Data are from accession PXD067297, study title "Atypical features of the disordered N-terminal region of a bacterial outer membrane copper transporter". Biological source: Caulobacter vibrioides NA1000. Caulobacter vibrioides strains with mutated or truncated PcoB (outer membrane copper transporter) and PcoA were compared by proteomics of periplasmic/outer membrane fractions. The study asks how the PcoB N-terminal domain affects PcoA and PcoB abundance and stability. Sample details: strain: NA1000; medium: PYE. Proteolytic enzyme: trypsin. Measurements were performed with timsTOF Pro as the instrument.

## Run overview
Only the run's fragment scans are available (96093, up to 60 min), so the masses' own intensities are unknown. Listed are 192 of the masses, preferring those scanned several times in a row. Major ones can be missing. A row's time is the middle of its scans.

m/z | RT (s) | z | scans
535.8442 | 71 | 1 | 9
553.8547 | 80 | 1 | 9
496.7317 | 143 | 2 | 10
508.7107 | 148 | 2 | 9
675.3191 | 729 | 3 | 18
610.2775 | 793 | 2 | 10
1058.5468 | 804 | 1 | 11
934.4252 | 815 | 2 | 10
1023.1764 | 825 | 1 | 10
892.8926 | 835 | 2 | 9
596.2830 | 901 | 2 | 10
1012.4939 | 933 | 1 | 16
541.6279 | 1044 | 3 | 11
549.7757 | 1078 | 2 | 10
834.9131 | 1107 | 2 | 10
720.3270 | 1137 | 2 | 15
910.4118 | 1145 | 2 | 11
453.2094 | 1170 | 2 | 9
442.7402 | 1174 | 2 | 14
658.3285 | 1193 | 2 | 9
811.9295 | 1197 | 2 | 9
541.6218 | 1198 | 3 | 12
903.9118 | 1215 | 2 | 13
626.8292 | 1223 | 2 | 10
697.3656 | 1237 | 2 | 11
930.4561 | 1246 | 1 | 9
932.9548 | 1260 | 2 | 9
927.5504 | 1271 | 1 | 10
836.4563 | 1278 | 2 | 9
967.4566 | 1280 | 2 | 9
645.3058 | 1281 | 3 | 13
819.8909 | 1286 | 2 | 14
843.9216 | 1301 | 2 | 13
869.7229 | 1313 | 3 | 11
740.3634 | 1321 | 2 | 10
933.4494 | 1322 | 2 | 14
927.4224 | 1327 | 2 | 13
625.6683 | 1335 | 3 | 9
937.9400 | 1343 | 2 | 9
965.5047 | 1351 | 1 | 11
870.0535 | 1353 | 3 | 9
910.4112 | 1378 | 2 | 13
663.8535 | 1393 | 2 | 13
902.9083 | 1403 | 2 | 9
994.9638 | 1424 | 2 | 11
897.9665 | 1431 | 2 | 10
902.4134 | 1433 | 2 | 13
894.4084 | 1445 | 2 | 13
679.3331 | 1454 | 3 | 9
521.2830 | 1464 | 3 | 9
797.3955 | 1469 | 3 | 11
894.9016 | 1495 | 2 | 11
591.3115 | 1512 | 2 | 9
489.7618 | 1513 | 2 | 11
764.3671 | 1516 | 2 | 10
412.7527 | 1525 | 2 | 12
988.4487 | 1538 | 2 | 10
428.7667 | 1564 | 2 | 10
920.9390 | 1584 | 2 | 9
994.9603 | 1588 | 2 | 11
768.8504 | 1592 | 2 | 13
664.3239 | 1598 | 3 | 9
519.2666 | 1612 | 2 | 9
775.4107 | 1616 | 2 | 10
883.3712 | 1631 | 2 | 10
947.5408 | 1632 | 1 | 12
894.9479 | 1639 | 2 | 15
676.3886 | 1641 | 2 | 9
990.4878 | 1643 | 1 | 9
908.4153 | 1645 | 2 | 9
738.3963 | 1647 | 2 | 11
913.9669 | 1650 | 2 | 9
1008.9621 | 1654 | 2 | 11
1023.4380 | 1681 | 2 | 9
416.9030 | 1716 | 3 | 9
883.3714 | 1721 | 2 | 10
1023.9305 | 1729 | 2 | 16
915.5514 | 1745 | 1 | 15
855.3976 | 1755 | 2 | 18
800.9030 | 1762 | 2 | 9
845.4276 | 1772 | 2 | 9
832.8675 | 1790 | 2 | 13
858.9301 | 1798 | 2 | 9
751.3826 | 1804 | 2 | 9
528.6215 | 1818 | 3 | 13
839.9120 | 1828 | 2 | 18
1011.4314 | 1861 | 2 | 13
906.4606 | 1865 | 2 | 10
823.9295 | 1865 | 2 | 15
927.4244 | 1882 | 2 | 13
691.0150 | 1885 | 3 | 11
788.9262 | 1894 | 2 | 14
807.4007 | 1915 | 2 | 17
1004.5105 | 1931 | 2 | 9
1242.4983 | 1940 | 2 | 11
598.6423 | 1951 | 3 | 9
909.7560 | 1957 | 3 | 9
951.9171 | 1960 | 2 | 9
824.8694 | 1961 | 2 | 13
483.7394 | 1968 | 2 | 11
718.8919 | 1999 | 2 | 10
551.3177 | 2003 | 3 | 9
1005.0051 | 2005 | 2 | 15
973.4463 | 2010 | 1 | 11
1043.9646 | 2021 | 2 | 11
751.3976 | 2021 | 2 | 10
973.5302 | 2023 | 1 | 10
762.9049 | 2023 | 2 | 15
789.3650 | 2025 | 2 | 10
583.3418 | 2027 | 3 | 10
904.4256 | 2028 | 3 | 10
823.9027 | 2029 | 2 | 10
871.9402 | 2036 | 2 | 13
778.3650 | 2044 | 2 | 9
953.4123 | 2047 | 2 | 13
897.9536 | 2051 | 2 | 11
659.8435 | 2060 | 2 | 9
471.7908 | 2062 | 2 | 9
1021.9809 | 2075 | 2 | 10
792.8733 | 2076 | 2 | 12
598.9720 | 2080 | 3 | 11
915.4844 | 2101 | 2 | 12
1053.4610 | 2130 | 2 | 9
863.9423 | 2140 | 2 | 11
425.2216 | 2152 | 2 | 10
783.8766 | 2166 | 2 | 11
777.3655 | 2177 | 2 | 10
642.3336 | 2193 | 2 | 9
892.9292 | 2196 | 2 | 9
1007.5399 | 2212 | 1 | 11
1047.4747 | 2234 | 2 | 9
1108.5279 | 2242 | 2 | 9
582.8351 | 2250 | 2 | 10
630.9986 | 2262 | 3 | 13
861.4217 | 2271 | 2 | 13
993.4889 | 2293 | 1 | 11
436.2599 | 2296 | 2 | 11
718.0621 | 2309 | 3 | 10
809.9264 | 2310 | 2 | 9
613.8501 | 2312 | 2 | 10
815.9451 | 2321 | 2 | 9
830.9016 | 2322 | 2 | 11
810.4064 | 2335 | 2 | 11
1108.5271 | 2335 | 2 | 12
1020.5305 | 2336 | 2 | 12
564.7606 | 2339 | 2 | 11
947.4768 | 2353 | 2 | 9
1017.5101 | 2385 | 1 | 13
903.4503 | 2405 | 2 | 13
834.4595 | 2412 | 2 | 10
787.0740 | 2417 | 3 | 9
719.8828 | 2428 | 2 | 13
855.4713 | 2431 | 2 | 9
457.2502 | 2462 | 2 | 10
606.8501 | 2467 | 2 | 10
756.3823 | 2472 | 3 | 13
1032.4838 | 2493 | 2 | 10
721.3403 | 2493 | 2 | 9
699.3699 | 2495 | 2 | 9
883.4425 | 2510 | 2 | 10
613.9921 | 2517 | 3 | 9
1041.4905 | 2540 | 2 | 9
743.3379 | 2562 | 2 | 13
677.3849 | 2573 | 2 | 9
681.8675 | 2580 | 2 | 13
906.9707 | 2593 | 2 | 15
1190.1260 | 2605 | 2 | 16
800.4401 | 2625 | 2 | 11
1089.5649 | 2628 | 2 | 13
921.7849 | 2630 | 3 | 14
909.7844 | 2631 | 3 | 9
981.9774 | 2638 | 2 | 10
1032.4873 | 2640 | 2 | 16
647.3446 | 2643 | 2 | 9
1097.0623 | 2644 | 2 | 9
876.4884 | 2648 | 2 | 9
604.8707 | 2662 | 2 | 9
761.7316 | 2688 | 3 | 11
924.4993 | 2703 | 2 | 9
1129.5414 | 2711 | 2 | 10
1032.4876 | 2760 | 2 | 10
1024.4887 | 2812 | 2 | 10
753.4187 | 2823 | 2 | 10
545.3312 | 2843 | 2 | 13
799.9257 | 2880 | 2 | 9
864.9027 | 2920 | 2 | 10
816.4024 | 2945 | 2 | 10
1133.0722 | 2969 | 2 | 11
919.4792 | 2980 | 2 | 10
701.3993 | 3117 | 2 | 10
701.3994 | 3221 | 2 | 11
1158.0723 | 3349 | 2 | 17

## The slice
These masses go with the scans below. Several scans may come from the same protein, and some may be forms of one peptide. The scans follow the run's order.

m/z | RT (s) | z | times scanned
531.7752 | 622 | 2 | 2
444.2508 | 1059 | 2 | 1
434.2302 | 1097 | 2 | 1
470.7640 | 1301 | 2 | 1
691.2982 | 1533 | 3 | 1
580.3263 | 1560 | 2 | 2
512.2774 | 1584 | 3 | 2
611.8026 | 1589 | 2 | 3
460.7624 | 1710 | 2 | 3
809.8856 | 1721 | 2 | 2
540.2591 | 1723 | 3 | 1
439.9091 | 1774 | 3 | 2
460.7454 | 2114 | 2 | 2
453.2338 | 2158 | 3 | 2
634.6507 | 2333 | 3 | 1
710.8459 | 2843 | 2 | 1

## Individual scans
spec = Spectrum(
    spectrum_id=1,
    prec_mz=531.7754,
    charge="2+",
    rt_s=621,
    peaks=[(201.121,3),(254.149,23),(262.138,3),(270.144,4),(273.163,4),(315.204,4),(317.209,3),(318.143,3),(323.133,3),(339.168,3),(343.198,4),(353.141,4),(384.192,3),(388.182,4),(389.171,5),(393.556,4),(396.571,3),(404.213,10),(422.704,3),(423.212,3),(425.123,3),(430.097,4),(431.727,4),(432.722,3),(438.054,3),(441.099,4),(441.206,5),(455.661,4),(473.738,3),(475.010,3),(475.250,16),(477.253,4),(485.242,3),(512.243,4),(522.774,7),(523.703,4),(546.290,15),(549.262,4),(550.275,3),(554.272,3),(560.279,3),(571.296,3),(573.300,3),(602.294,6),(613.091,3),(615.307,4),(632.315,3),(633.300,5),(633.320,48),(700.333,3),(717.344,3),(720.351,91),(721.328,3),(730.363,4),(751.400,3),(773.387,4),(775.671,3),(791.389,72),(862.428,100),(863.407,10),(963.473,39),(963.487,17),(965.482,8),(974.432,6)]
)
Peptide candidates:
* VTAASSAAAADK [99%]
From: Two-component response regulator petR (CCNA_03026, A0A0H3CC56)
Identified fragments: 201.121 b2, 254.149 b3-H2O, 262.138 y2, 315.204 a4, 343.198 b4, 404.213 y4, 422.704 y10-H2O++, 475.250 y5, 522.774 parent-H2O++, 546.290 y6, 615.307 y7-H2O, 633.320 y7, 720.351 y8, 730.363 b9, 773.387 y9-H2O, 791.389 y9, 862.428 y10, 963.473 y11

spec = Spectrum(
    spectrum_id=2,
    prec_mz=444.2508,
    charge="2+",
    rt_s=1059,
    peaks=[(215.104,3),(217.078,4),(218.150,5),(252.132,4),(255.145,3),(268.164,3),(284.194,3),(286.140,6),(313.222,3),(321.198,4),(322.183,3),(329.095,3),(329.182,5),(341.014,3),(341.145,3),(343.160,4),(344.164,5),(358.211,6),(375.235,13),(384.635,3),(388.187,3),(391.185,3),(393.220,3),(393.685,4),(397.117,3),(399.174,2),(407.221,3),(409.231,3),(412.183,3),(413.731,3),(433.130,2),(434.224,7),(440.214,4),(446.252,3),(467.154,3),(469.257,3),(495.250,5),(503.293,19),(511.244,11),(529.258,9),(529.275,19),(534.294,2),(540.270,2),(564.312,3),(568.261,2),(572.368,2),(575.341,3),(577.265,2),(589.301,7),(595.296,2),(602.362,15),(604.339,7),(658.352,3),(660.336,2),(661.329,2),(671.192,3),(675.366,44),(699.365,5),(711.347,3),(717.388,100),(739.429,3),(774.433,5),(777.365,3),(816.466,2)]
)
Peptide candidates:
* AVDVQVTR [99%]
From: Two-component response regulator petR (CCNA_03026, A0A0H3CC56)
Identified fragments: 215.104 internal VD, 286.140 b3, 329.182 internal QVT, 343.160 internal DVQ, 358.211 y3-NH3, 375.235 y3, 503.293 y4, 602.362 y5, 717.388 y6

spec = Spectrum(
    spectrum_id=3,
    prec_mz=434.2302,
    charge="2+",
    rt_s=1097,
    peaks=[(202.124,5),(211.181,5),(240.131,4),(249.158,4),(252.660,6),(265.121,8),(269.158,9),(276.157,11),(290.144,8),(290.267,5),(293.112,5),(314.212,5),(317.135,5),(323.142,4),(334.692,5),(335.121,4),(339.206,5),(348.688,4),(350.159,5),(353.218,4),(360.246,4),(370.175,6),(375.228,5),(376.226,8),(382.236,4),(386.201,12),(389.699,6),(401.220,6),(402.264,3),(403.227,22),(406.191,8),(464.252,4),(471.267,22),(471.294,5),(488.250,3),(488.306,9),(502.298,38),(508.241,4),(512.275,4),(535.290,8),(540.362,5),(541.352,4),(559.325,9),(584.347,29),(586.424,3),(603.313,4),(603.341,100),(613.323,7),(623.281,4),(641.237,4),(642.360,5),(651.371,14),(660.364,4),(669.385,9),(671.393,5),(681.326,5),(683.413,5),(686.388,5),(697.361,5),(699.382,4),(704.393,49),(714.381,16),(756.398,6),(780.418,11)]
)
Peptide candidates:
* YTTVIDR [99%]
From: tRNA-specific 2-thiouridylase MnmA (mnmA, P58074)
Identified fragments: 265.121 b2, 290.144 y2, 386.201 y3-NH3, 403.227 y3, 502.298 y4, 603.341 y5, 686.388 y6-H2O, 704.393 y6

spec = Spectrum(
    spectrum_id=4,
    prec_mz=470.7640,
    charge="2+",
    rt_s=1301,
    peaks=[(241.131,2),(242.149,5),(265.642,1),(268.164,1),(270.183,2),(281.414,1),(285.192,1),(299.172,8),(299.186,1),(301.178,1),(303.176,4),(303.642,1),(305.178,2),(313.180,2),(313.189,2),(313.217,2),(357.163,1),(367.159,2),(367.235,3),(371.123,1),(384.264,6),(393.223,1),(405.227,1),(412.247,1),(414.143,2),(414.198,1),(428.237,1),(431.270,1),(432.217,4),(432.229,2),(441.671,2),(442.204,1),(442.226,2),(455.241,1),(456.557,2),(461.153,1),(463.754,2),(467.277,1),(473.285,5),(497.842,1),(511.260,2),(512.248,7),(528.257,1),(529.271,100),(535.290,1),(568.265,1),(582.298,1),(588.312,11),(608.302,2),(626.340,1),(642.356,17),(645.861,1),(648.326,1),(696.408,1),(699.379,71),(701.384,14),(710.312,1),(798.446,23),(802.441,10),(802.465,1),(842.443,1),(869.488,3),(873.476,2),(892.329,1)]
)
Peptide candidates:
* AAVGLPEGAR [99%]
From: tRNA-specific 2-thiouridylase MnmA (mnmA, P58074)
Identified fragments: 242.149 b3, 268.164 internal GLP, 270.183 internal VGL, 299.172 b4, 303.176 y3, 367.235 internal VGLP, 412.247 b5, 432.217 y4, 511.260 y5-H2O, 512.248 y5-NH3, 529.271 y5, 642.356 y6, 699.379 y7, 798.446 y8, 869.488 y9

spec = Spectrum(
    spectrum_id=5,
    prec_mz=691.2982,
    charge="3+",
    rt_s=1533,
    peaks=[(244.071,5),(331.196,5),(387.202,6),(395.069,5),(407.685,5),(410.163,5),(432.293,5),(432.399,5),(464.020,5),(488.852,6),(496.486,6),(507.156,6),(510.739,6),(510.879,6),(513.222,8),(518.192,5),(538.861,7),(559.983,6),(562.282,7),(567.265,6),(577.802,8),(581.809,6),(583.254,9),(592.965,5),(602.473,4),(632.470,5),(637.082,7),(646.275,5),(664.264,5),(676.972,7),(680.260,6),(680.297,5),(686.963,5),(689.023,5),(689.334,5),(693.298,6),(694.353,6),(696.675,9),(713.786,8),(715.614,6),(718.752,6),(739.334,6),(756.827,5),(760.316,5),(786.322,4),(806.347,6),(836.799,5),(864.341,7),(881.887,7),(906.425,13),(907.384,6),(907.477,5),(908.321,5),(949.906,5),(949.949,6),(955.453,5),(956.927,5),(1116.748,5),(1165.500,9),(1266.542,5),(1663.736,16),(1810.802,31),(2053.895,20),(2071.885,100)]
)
Peptide candidates:
* C[Carbamidomethyl]TFDADRGELTC[Carbamidomethyl]DGEAVR [90%]
From: Two-component response regulator petR (CCNA_03026, A0A0H3CC56)
Identified fragments: 244.071 b2-H2O, 510.739 y9++, 518.192 b9-NH3++, 583.254 b10++, 713.786 b12++, 739.334 y13++, 806.347 y7, 864.341 b15++, 907.384 y8, 1165.500 b10, 1266.542 b11, 1663.736 y15, 1810.802 y16, 2071.885 parent

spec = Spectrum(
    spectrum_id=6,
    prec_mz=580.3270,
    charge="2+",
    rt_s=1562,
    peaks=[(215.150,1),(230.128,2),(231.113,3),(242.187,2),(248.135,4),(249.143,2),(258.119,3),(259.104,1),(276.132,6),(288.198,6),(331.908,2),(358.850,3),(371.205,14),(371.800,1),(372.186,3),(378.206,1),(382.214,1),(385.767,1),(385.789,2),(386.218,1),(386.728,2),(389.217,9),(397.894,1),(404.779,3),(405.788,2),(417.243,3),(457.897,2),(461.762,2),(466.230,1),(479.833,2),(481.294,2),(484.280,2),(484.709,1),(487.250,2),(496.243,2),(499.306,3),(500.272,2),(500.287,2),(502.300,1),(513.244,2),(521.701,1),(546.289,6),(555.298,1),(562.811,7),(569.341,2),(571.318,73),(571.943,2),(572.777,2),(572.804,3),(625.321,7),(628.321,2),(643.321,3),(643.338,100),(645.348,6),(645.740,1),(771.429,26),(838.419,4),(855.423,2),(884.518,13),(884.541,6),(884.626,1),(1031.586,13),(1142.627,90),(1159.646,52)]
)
Peptide candidates:
* QFLKPEELR [99%]
From: Ubiquinone biosynthesis O-methyltransferase (ubiG, B8H209)
Identified fragments: 242.187 internal LK, 248.135 a2, 258.119 b2-H2O, 259.104 b2-NH3, 276.132 b2, 288.198 y2, 371.205 b3-H2O, 372.186 b3-NH3, 386.218 y6++, 389.217 b3, 417.243 y3, 499.306 b4-H2O, 500.287 b4-NH3, 546.289 y4, 571.318 parent-H2O++, 625.321 y5-H2O, 643.338 y5, 771.429 y6, 855.423 b7-NH3, 884.518 y7, 1031.586 y8, 1159.646 parent

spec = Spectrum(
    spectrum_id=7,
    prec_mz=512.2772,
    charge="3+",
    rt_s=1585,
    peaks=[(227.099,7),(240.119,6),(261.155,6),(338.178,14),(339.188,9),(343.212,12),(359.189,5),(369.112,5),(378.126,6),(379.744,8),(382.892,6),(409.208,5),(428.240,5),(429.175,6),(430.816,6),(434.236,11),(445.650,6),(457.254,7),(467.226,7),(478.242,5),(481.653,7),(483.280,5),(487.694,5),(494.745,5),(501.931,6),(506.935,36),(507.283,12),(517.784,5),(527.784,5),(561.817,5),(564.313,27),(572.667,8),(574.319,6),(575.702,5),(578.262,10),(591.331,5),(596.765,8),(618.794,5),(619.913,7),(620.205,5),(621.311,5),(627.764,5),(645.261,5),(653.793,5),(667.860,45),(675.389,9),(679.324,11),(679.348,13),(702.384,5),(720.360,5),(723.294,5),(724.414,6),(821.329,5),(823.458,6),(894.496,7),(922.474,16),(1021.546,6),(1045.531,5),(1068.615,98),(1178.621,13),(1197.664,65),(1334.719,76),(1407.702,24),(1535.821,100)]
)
Peptide candidates:
* SLHEPVDRLELAR [75%]
* none of these [25%]
From: Two-component response regulator petR (CCNA_03026, A0A0H3CC56), if the peptide is right
Identified fragments: 338.178 b3, 428.240 y7-NH3++, 467.226 b4, 667.860 y11++, 724.414 y12++, 1068.615 y9, 1197.664 y10, 1334.719 y11

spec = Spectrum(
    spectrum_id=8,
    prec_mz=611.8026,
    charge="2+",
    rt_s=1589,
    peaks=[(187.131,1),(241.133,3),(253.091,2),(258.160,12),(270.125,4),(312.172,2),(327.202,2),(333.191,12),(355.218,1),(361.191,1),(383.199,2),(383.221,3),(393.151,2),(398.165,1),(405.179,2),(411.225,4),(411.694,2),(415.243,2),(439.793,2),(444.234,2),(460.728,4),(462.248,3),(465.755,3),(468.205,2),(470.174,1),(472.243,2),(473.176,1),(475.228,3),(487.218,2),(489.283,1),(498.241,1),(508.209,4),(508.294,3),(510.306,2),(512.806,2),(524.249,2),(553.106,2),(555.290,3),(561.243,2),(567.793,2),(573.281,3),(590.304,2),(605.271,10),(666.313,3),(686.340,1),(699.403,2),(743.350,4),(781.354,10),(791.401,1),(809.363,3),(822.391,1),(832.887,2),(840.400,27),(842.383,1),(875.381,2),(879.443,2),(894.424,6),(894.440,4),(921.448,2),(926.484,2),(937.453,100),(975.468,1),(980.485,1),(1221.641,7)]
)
Peptide candidates:
* WVPPGTHDWK [90%]
From: Ubiquinone biosynthesis O-methyltransferase (ubiG, B8H209)
Identified fragments: 258.160 a2, 333.191 y2, 355.218 a3, 411.694 y7-H2O++, 462.248 b4-H2O, 605.271 internal PPGTHD, 743.350 y6, 822.391 y7-H2O, 840.400 y7, 937.453 y8

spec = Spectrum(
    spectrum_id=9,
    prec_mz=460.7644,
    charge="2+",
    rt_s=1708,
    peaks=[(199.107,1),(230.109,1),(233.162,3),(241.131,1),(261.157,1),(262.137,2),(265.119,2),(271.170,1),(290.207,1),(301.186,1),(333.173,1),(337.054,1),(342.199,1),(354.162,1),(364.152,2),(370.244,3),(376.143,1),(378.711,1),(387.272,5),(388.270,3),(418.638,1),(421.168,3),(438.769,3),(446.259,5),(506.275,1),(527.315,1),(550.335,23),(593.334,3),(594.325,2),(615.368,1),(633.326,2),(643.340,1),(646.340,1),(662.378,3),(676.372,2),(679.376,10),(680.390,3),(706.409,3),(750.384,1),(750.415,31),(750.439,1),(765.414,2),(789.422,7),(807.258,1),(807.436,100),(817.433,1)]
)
Peptide candidates:
* IGAEYVLR [99%]
From: Ubiquinone biosynthesis O-methyltransferase (ubiG, B8H209)
Identified fragments: 364.152 internal AEY, 370.244 y3-NH3, 387.272 y3, 550.335 y4, 633.326 b6, 679.376 y5, 750.415 y6, 789.422 y7-H2O, 807.436 y7

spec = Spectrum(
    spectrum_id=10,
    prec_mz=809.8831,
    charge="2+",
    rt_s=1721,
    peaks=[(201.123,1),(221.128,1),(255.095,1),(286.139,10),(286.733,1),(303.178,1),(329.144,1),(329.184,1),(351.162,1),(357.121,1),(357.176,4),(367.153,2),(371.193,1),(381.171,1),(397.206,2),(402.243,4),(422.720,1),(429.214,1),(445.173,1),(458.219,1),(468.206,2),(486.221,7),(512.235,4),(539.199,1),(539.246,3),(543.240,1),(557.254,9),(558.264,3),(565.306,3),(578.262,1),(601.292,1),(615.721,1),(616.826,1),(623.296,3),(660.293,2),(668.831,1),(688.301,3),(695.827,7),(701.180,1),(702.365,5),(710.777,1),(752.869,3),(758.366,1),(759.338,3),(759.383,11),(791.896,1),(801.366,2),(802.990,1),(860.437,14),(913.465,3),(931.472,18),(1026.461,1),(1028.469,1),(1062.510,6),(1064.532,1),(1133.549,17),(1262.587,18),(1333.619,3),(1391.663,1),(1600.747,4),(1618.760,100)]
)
Peptide candidates:
* DLGAEAMATGHYVQR [99%]
From: tRNA-specific 2-thiouridylase MnmA (mnmA, P58074)
Identified fragments: 201.123 a2, 286.139 b3, 303.178 y2, 329.144 internal GAEA, 357.176 b4, 371.193 internal LGAE, 402.243 y3, 458.219 a5, 468.206 b5-H2O, 486.221 b5, 539.246 b6-H2O, 557.254 b6, 558.264 y10-H2O++, 565.306 y4, 688.301 b7, 695.827 y13++, 702.365 y5, 759.338 b8, 759.383 y6, 801.366 parent-NH3++, 860.437 y7, 913.465 y8-H2O, 931.472 y8, 1062.510 y9, 1133.549 y10, 1262.587 y11, 1333.619 y12, 1618.760 parent

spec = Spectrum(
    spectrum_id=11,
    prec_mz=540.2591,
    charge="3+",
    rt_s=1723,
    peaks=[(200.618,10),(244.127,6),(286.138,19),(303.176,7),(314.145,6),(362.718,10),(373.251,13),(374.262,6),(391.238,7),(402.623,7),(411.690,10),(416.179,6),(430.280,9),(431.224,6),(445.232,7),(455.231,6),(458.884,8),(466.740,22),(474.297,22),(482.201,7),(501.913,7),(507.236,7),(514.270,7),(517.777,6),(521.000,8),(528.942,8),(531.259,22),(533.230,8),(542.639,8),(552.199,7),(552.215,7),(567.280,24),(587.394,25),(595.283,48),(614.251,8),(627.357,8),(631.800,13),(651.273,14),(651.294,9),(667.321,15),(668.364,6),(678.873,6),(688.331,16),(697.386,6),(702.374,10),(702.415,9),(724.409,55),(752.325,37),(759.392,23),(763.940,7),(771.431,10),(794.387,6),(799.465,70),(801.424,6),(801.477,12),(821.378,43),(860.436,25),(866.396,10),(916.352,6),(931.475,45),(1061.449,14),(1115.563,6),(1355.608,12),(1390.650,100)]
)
The same neutral mass as scan 10, in a different charge state and at about the same time. Recurring here: scan 10's b3, y2, y5, y6, y7 and y8.
Peptide candidates:
* DLGAEAMATGHYVQR [99%]
From: tRNA-specific 2-thiouridylase MnmA (mnmA, P58074)
Identified fragments: 286.138 b3, 303.176 y2, 501.913 y14+++, 567.280 y10++, 631.800 y11++, 667.321 y12++, 702.374 y5, 759.392 y6, 860.436 y7, 931.475 y8, 1390.650 y13
Likely interfering peptide: IGEHSAPEPDLTVVR/3 at m/z 540.62, with 595.283 b6, 702.415 y6, 799.465 y7, 821.378 b8

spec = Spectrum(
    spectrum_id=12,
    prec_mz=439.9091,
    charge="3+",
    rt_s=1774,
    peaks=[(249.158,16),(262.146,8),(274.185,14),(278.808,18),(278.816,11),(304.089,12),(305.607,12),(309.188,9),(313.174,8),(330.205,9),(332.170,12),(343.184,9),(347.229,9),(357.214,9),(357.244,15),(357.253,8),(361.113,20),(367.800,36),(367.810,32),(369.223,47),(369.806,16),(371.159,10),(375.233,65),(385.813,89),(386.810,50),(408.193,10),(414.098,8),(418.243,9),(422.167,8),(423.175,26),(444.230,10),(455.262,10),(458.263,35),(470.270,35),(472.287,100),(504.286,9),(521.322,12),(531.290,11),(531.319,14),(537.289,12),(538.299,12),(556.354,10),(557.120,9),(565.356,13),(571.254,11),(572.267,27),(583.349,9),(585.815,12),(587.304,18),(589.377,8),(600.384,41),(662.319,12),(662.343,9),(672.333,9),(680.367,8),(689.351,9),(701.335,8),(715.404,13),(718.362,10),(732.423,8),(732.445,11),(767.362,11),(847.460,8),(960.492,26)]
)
Peptide candidates:
* FPLGGMDKPTVR [90%]
From: tRNA-specific 2-thiouridylase MnmA (mnmA, P58074)
Identified fragments: 274.185 y2, 361.113 internal GGMD, 375.233 y3, 455.262 y4-NH3, 472.287 y4, 537.289 y10++, 571.254 internal PLGGMD, 583.349 y5-NH3, 585.815 y11++, 600.384 y5, 715.404 y6, 960.492 y9

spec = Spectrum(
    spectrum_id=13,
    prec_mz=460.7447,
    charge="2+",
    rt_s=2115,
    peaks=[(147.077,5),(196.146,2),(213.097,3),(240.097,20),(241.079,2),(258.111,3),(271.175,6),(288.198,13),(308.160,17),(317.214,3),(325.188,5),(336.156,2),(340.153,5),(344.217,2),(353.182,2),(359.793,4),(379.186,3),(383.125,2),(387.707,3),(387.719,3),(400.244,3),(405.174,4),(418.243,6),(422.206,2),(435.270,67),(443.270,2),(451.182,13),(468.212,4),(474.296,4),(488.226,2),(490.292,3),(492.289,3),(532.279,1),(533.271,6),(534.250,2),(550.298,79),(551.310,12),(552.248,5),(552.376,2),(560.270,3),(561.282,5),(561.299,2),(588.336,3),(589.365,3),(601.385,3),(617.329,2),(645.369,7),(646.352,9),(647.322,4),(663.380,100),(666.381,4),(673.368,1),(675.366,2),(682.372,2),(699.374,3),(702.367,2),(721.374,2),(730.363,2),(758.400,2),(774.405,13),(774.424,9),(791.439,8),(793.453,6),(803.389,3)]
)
Peptide candidates:
* EQLDFLR [99%]
From: tRNA-specific 2-thiouridylase MnmA (mnmA, P58074)
Identified fragments: 240.097 b2-H2O, 241.079 b2-NH3, 258.111 b2, 271.175 y2-NH3, 288.198 y2, 353.182 b3-H2O, 387.707 y6-NH3++, 418.243 y3-NH3, 435.270 y3, 468.212 b4-H2O, 533.271 y4-NH3, 550.298 y4, 645.369 y5-H2O, 646.352 y5-NH3, 663.380 y5, 791.439 y6

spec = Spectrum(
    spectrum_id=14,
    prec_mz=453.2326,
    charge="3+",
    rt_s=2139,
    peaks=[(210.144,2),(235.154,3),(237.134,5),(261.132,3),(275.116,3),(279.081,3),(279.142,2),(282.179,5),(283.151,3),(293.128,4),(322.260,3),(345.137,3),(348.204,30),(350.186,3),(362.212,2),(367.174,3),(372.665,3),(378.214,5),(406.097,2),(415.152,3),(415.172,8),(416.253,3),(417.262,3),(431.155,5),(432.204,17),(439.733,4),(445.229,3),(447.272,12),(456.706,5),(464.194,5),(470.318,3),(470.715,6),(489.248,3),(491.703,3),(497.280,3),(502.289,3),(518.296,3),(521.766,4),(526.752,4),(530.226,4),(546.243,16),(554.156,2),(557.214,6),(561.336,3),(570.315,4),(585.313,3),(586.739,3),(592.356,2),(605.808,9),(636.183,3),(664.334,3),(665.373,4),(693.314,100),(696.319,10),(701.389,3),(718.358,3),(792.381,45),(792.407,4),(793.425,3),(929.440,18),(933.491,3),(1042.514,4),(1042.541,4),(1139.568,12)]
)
Peptide candidates:
* FAPLHVFNPC[Carbamidomethyl]R [99%]
From: Ubiquinone biosynthesis O-methyltransferase (ubiG, B8H209)
Identified fragments: 237.134 internal HV, 282.179 internal APL, 348.204 internal PLH, 415.172 y3-NH3, 432.204 y3, 447.272 internal PLHV, 456.706 y7-NH3++, 521.766 y8++, 546.243 y4, 605.808 y10++, 665.373 b6, 693.314 y5, 792.381 y6, 929.440 y7, 1042.514 y8, 1139.568 y9

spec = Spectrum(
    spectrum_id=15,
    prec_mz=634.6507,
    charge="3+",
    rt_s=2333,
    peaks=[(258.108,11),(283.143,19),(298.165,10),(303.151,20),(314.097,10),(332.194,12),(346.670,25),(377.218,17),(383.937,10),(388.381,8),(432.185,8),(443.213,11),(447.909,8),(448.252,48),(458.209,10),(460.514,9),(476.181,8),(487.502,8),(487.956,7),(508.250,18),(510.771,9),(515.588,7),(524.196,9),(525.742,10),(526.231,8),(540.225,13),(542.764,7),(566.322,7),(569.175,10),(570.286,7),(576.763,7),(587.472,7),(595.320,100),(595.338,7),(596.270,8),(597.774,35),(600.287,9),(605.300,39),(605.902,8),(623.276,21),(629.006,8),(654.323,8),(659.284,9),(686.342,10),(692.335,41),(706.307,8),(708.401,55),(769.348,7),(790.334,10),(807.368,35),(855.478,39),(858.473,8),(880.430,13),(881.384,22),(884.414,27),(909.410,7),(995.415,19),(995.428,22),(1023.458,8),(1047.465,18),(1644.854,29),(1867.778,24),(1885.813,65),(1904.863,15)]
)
Peptide candidates:
* AADPAKDQSYFLFATTR [99%]
From: tRNA-specific 2-thiouridylase MnmA (mnmA, P58074)
Identified fragments: 258.108 b3, 298.165 y5++, 377.218 y3, 448.252 y4, 526.231 internal QSYF, 595.320 y5, 597.774 b11++, 654.323 b12++, 708.401 y6, 855.478 y7, 880.430 y15++, 884.414 b9, 1047.465 b10, 1644.854 y14
Likely interfering peptide: GKNDFDGFNTDSPEFGR/3 at m/z 634.95, with 508.250 y4, 692.335 y6, 807.368 y7, 881.384 b8, 995.428 b9

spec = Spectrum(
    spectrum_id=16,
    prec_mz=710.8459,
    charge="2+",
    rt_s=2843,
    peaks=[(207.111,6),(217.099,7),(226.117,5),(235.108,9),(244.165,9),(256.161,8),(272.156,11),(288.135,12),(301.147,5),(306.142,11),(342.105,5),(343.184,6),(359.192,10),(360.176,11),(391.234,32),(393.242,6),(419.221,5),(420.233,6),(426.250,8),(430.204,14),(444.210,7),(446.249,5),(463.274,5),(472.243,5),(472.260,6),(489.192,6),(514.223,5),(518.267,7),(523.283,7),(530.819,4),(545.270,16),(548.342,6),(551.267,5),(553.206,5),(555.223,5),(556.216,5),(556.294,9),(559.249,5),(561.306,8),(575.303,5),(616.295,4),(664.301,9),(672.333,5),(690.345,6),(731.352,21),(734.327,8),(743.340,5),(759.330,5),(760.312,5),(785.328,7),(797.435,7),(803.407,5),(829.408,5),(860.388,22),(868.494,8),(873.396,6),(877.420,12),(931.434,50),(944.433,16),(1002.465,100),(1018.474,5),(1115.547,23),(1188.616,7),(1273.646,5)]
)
Peptide candidates:
* FSAIAAEWWDPK [99%]
From: Ubiquinone biosynthesis O-methyltransferase (ubiG, B8H209)
Identified fragments: 207.111 a2, 217.099 b2-H2O, 235.108 b2, 244.165 y2, 288.135 b3-H2O, 306.142 b3, 359.192 y3, 391.234 a4, 419.221 b4, 472.260 b5-H2O, 545.270 y4, 561.306 b6, 672.333 b7-H2O, 690.345 b7, 731.352 y5, 860.388 y6, 931.434 y7, 1002.465 y8, 1115.547 y9

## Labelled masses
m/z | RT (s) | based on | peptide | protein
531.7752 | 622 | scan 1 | VTAASSAAAADK | Two-component response regulator petR (A0A0H3CC56)
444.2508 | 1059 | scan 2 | AVDVQVTR | Two-component response regulator petR (A0A0H3CC56)
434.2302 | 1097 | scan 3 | YTTVIDR | mnmA
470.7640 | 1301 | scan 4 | AAVGLPEGAR | mnmA
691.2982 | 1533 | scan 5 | C[Carbamidomethyl]TFDADRGELTC[Carbamidomethyl]DGEAVR | Two-component response regulator petR (A0A0H3CC56)
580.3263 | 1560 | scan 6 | QFLKPEELR | ubiG
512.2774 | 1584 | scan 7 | SLHEPVDRLELAR (uncertain) | Two-component response regulator petR (A0A0H3CC56), if the peptide is right
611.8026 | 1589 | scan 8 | WVPPGTHDWK | ubiG
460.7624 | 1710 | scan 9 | IGAEYVLR | ubiG
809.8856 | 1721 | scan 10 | DLGAEAMATGHYVQR | mnmA
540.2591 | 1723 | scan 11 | DLGAEAMATGHYVQR | mnmA
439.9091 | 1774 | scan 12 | FPLGGMDKPTVR | mnmA
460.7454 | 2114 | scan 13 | EQLDFLR | mnmA
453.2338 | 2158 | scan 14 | FAPLHVFNPC[Carbamidomethyl]R | ubiG
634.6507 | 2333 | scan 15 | AADPAKDQSYFLFATTR | mnmA
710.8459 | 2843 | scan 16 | FSAIAAEWWDPK | ubiG

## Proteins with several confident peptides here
- Scans 1, 2 and 5: 3 peptides of Two-component response regulator petR (CCNA_03026, A0A0H3CC56). These scans cover residues 35-46, 145-162 and 198-205 of its 233 residues. Scan 7 may belong here too.
- Scans 3, 4, 10, 11, 12, 13 and 15: 6 peptides of tRNA-specific 2-thiouridylase MnmA (mnmA, P58074). These scans cover residues 3-12, 125-139, 154-189 and 216-222 of its 383 residues.
- Scans 6, 8, 9, 14 and 16: 5 peptides of Ubiquinone biosynthesis O-methyltransferase (ubiG, B8H209). These scans cover residues 21-32, 35-45 and 184-210 of its 252 residues.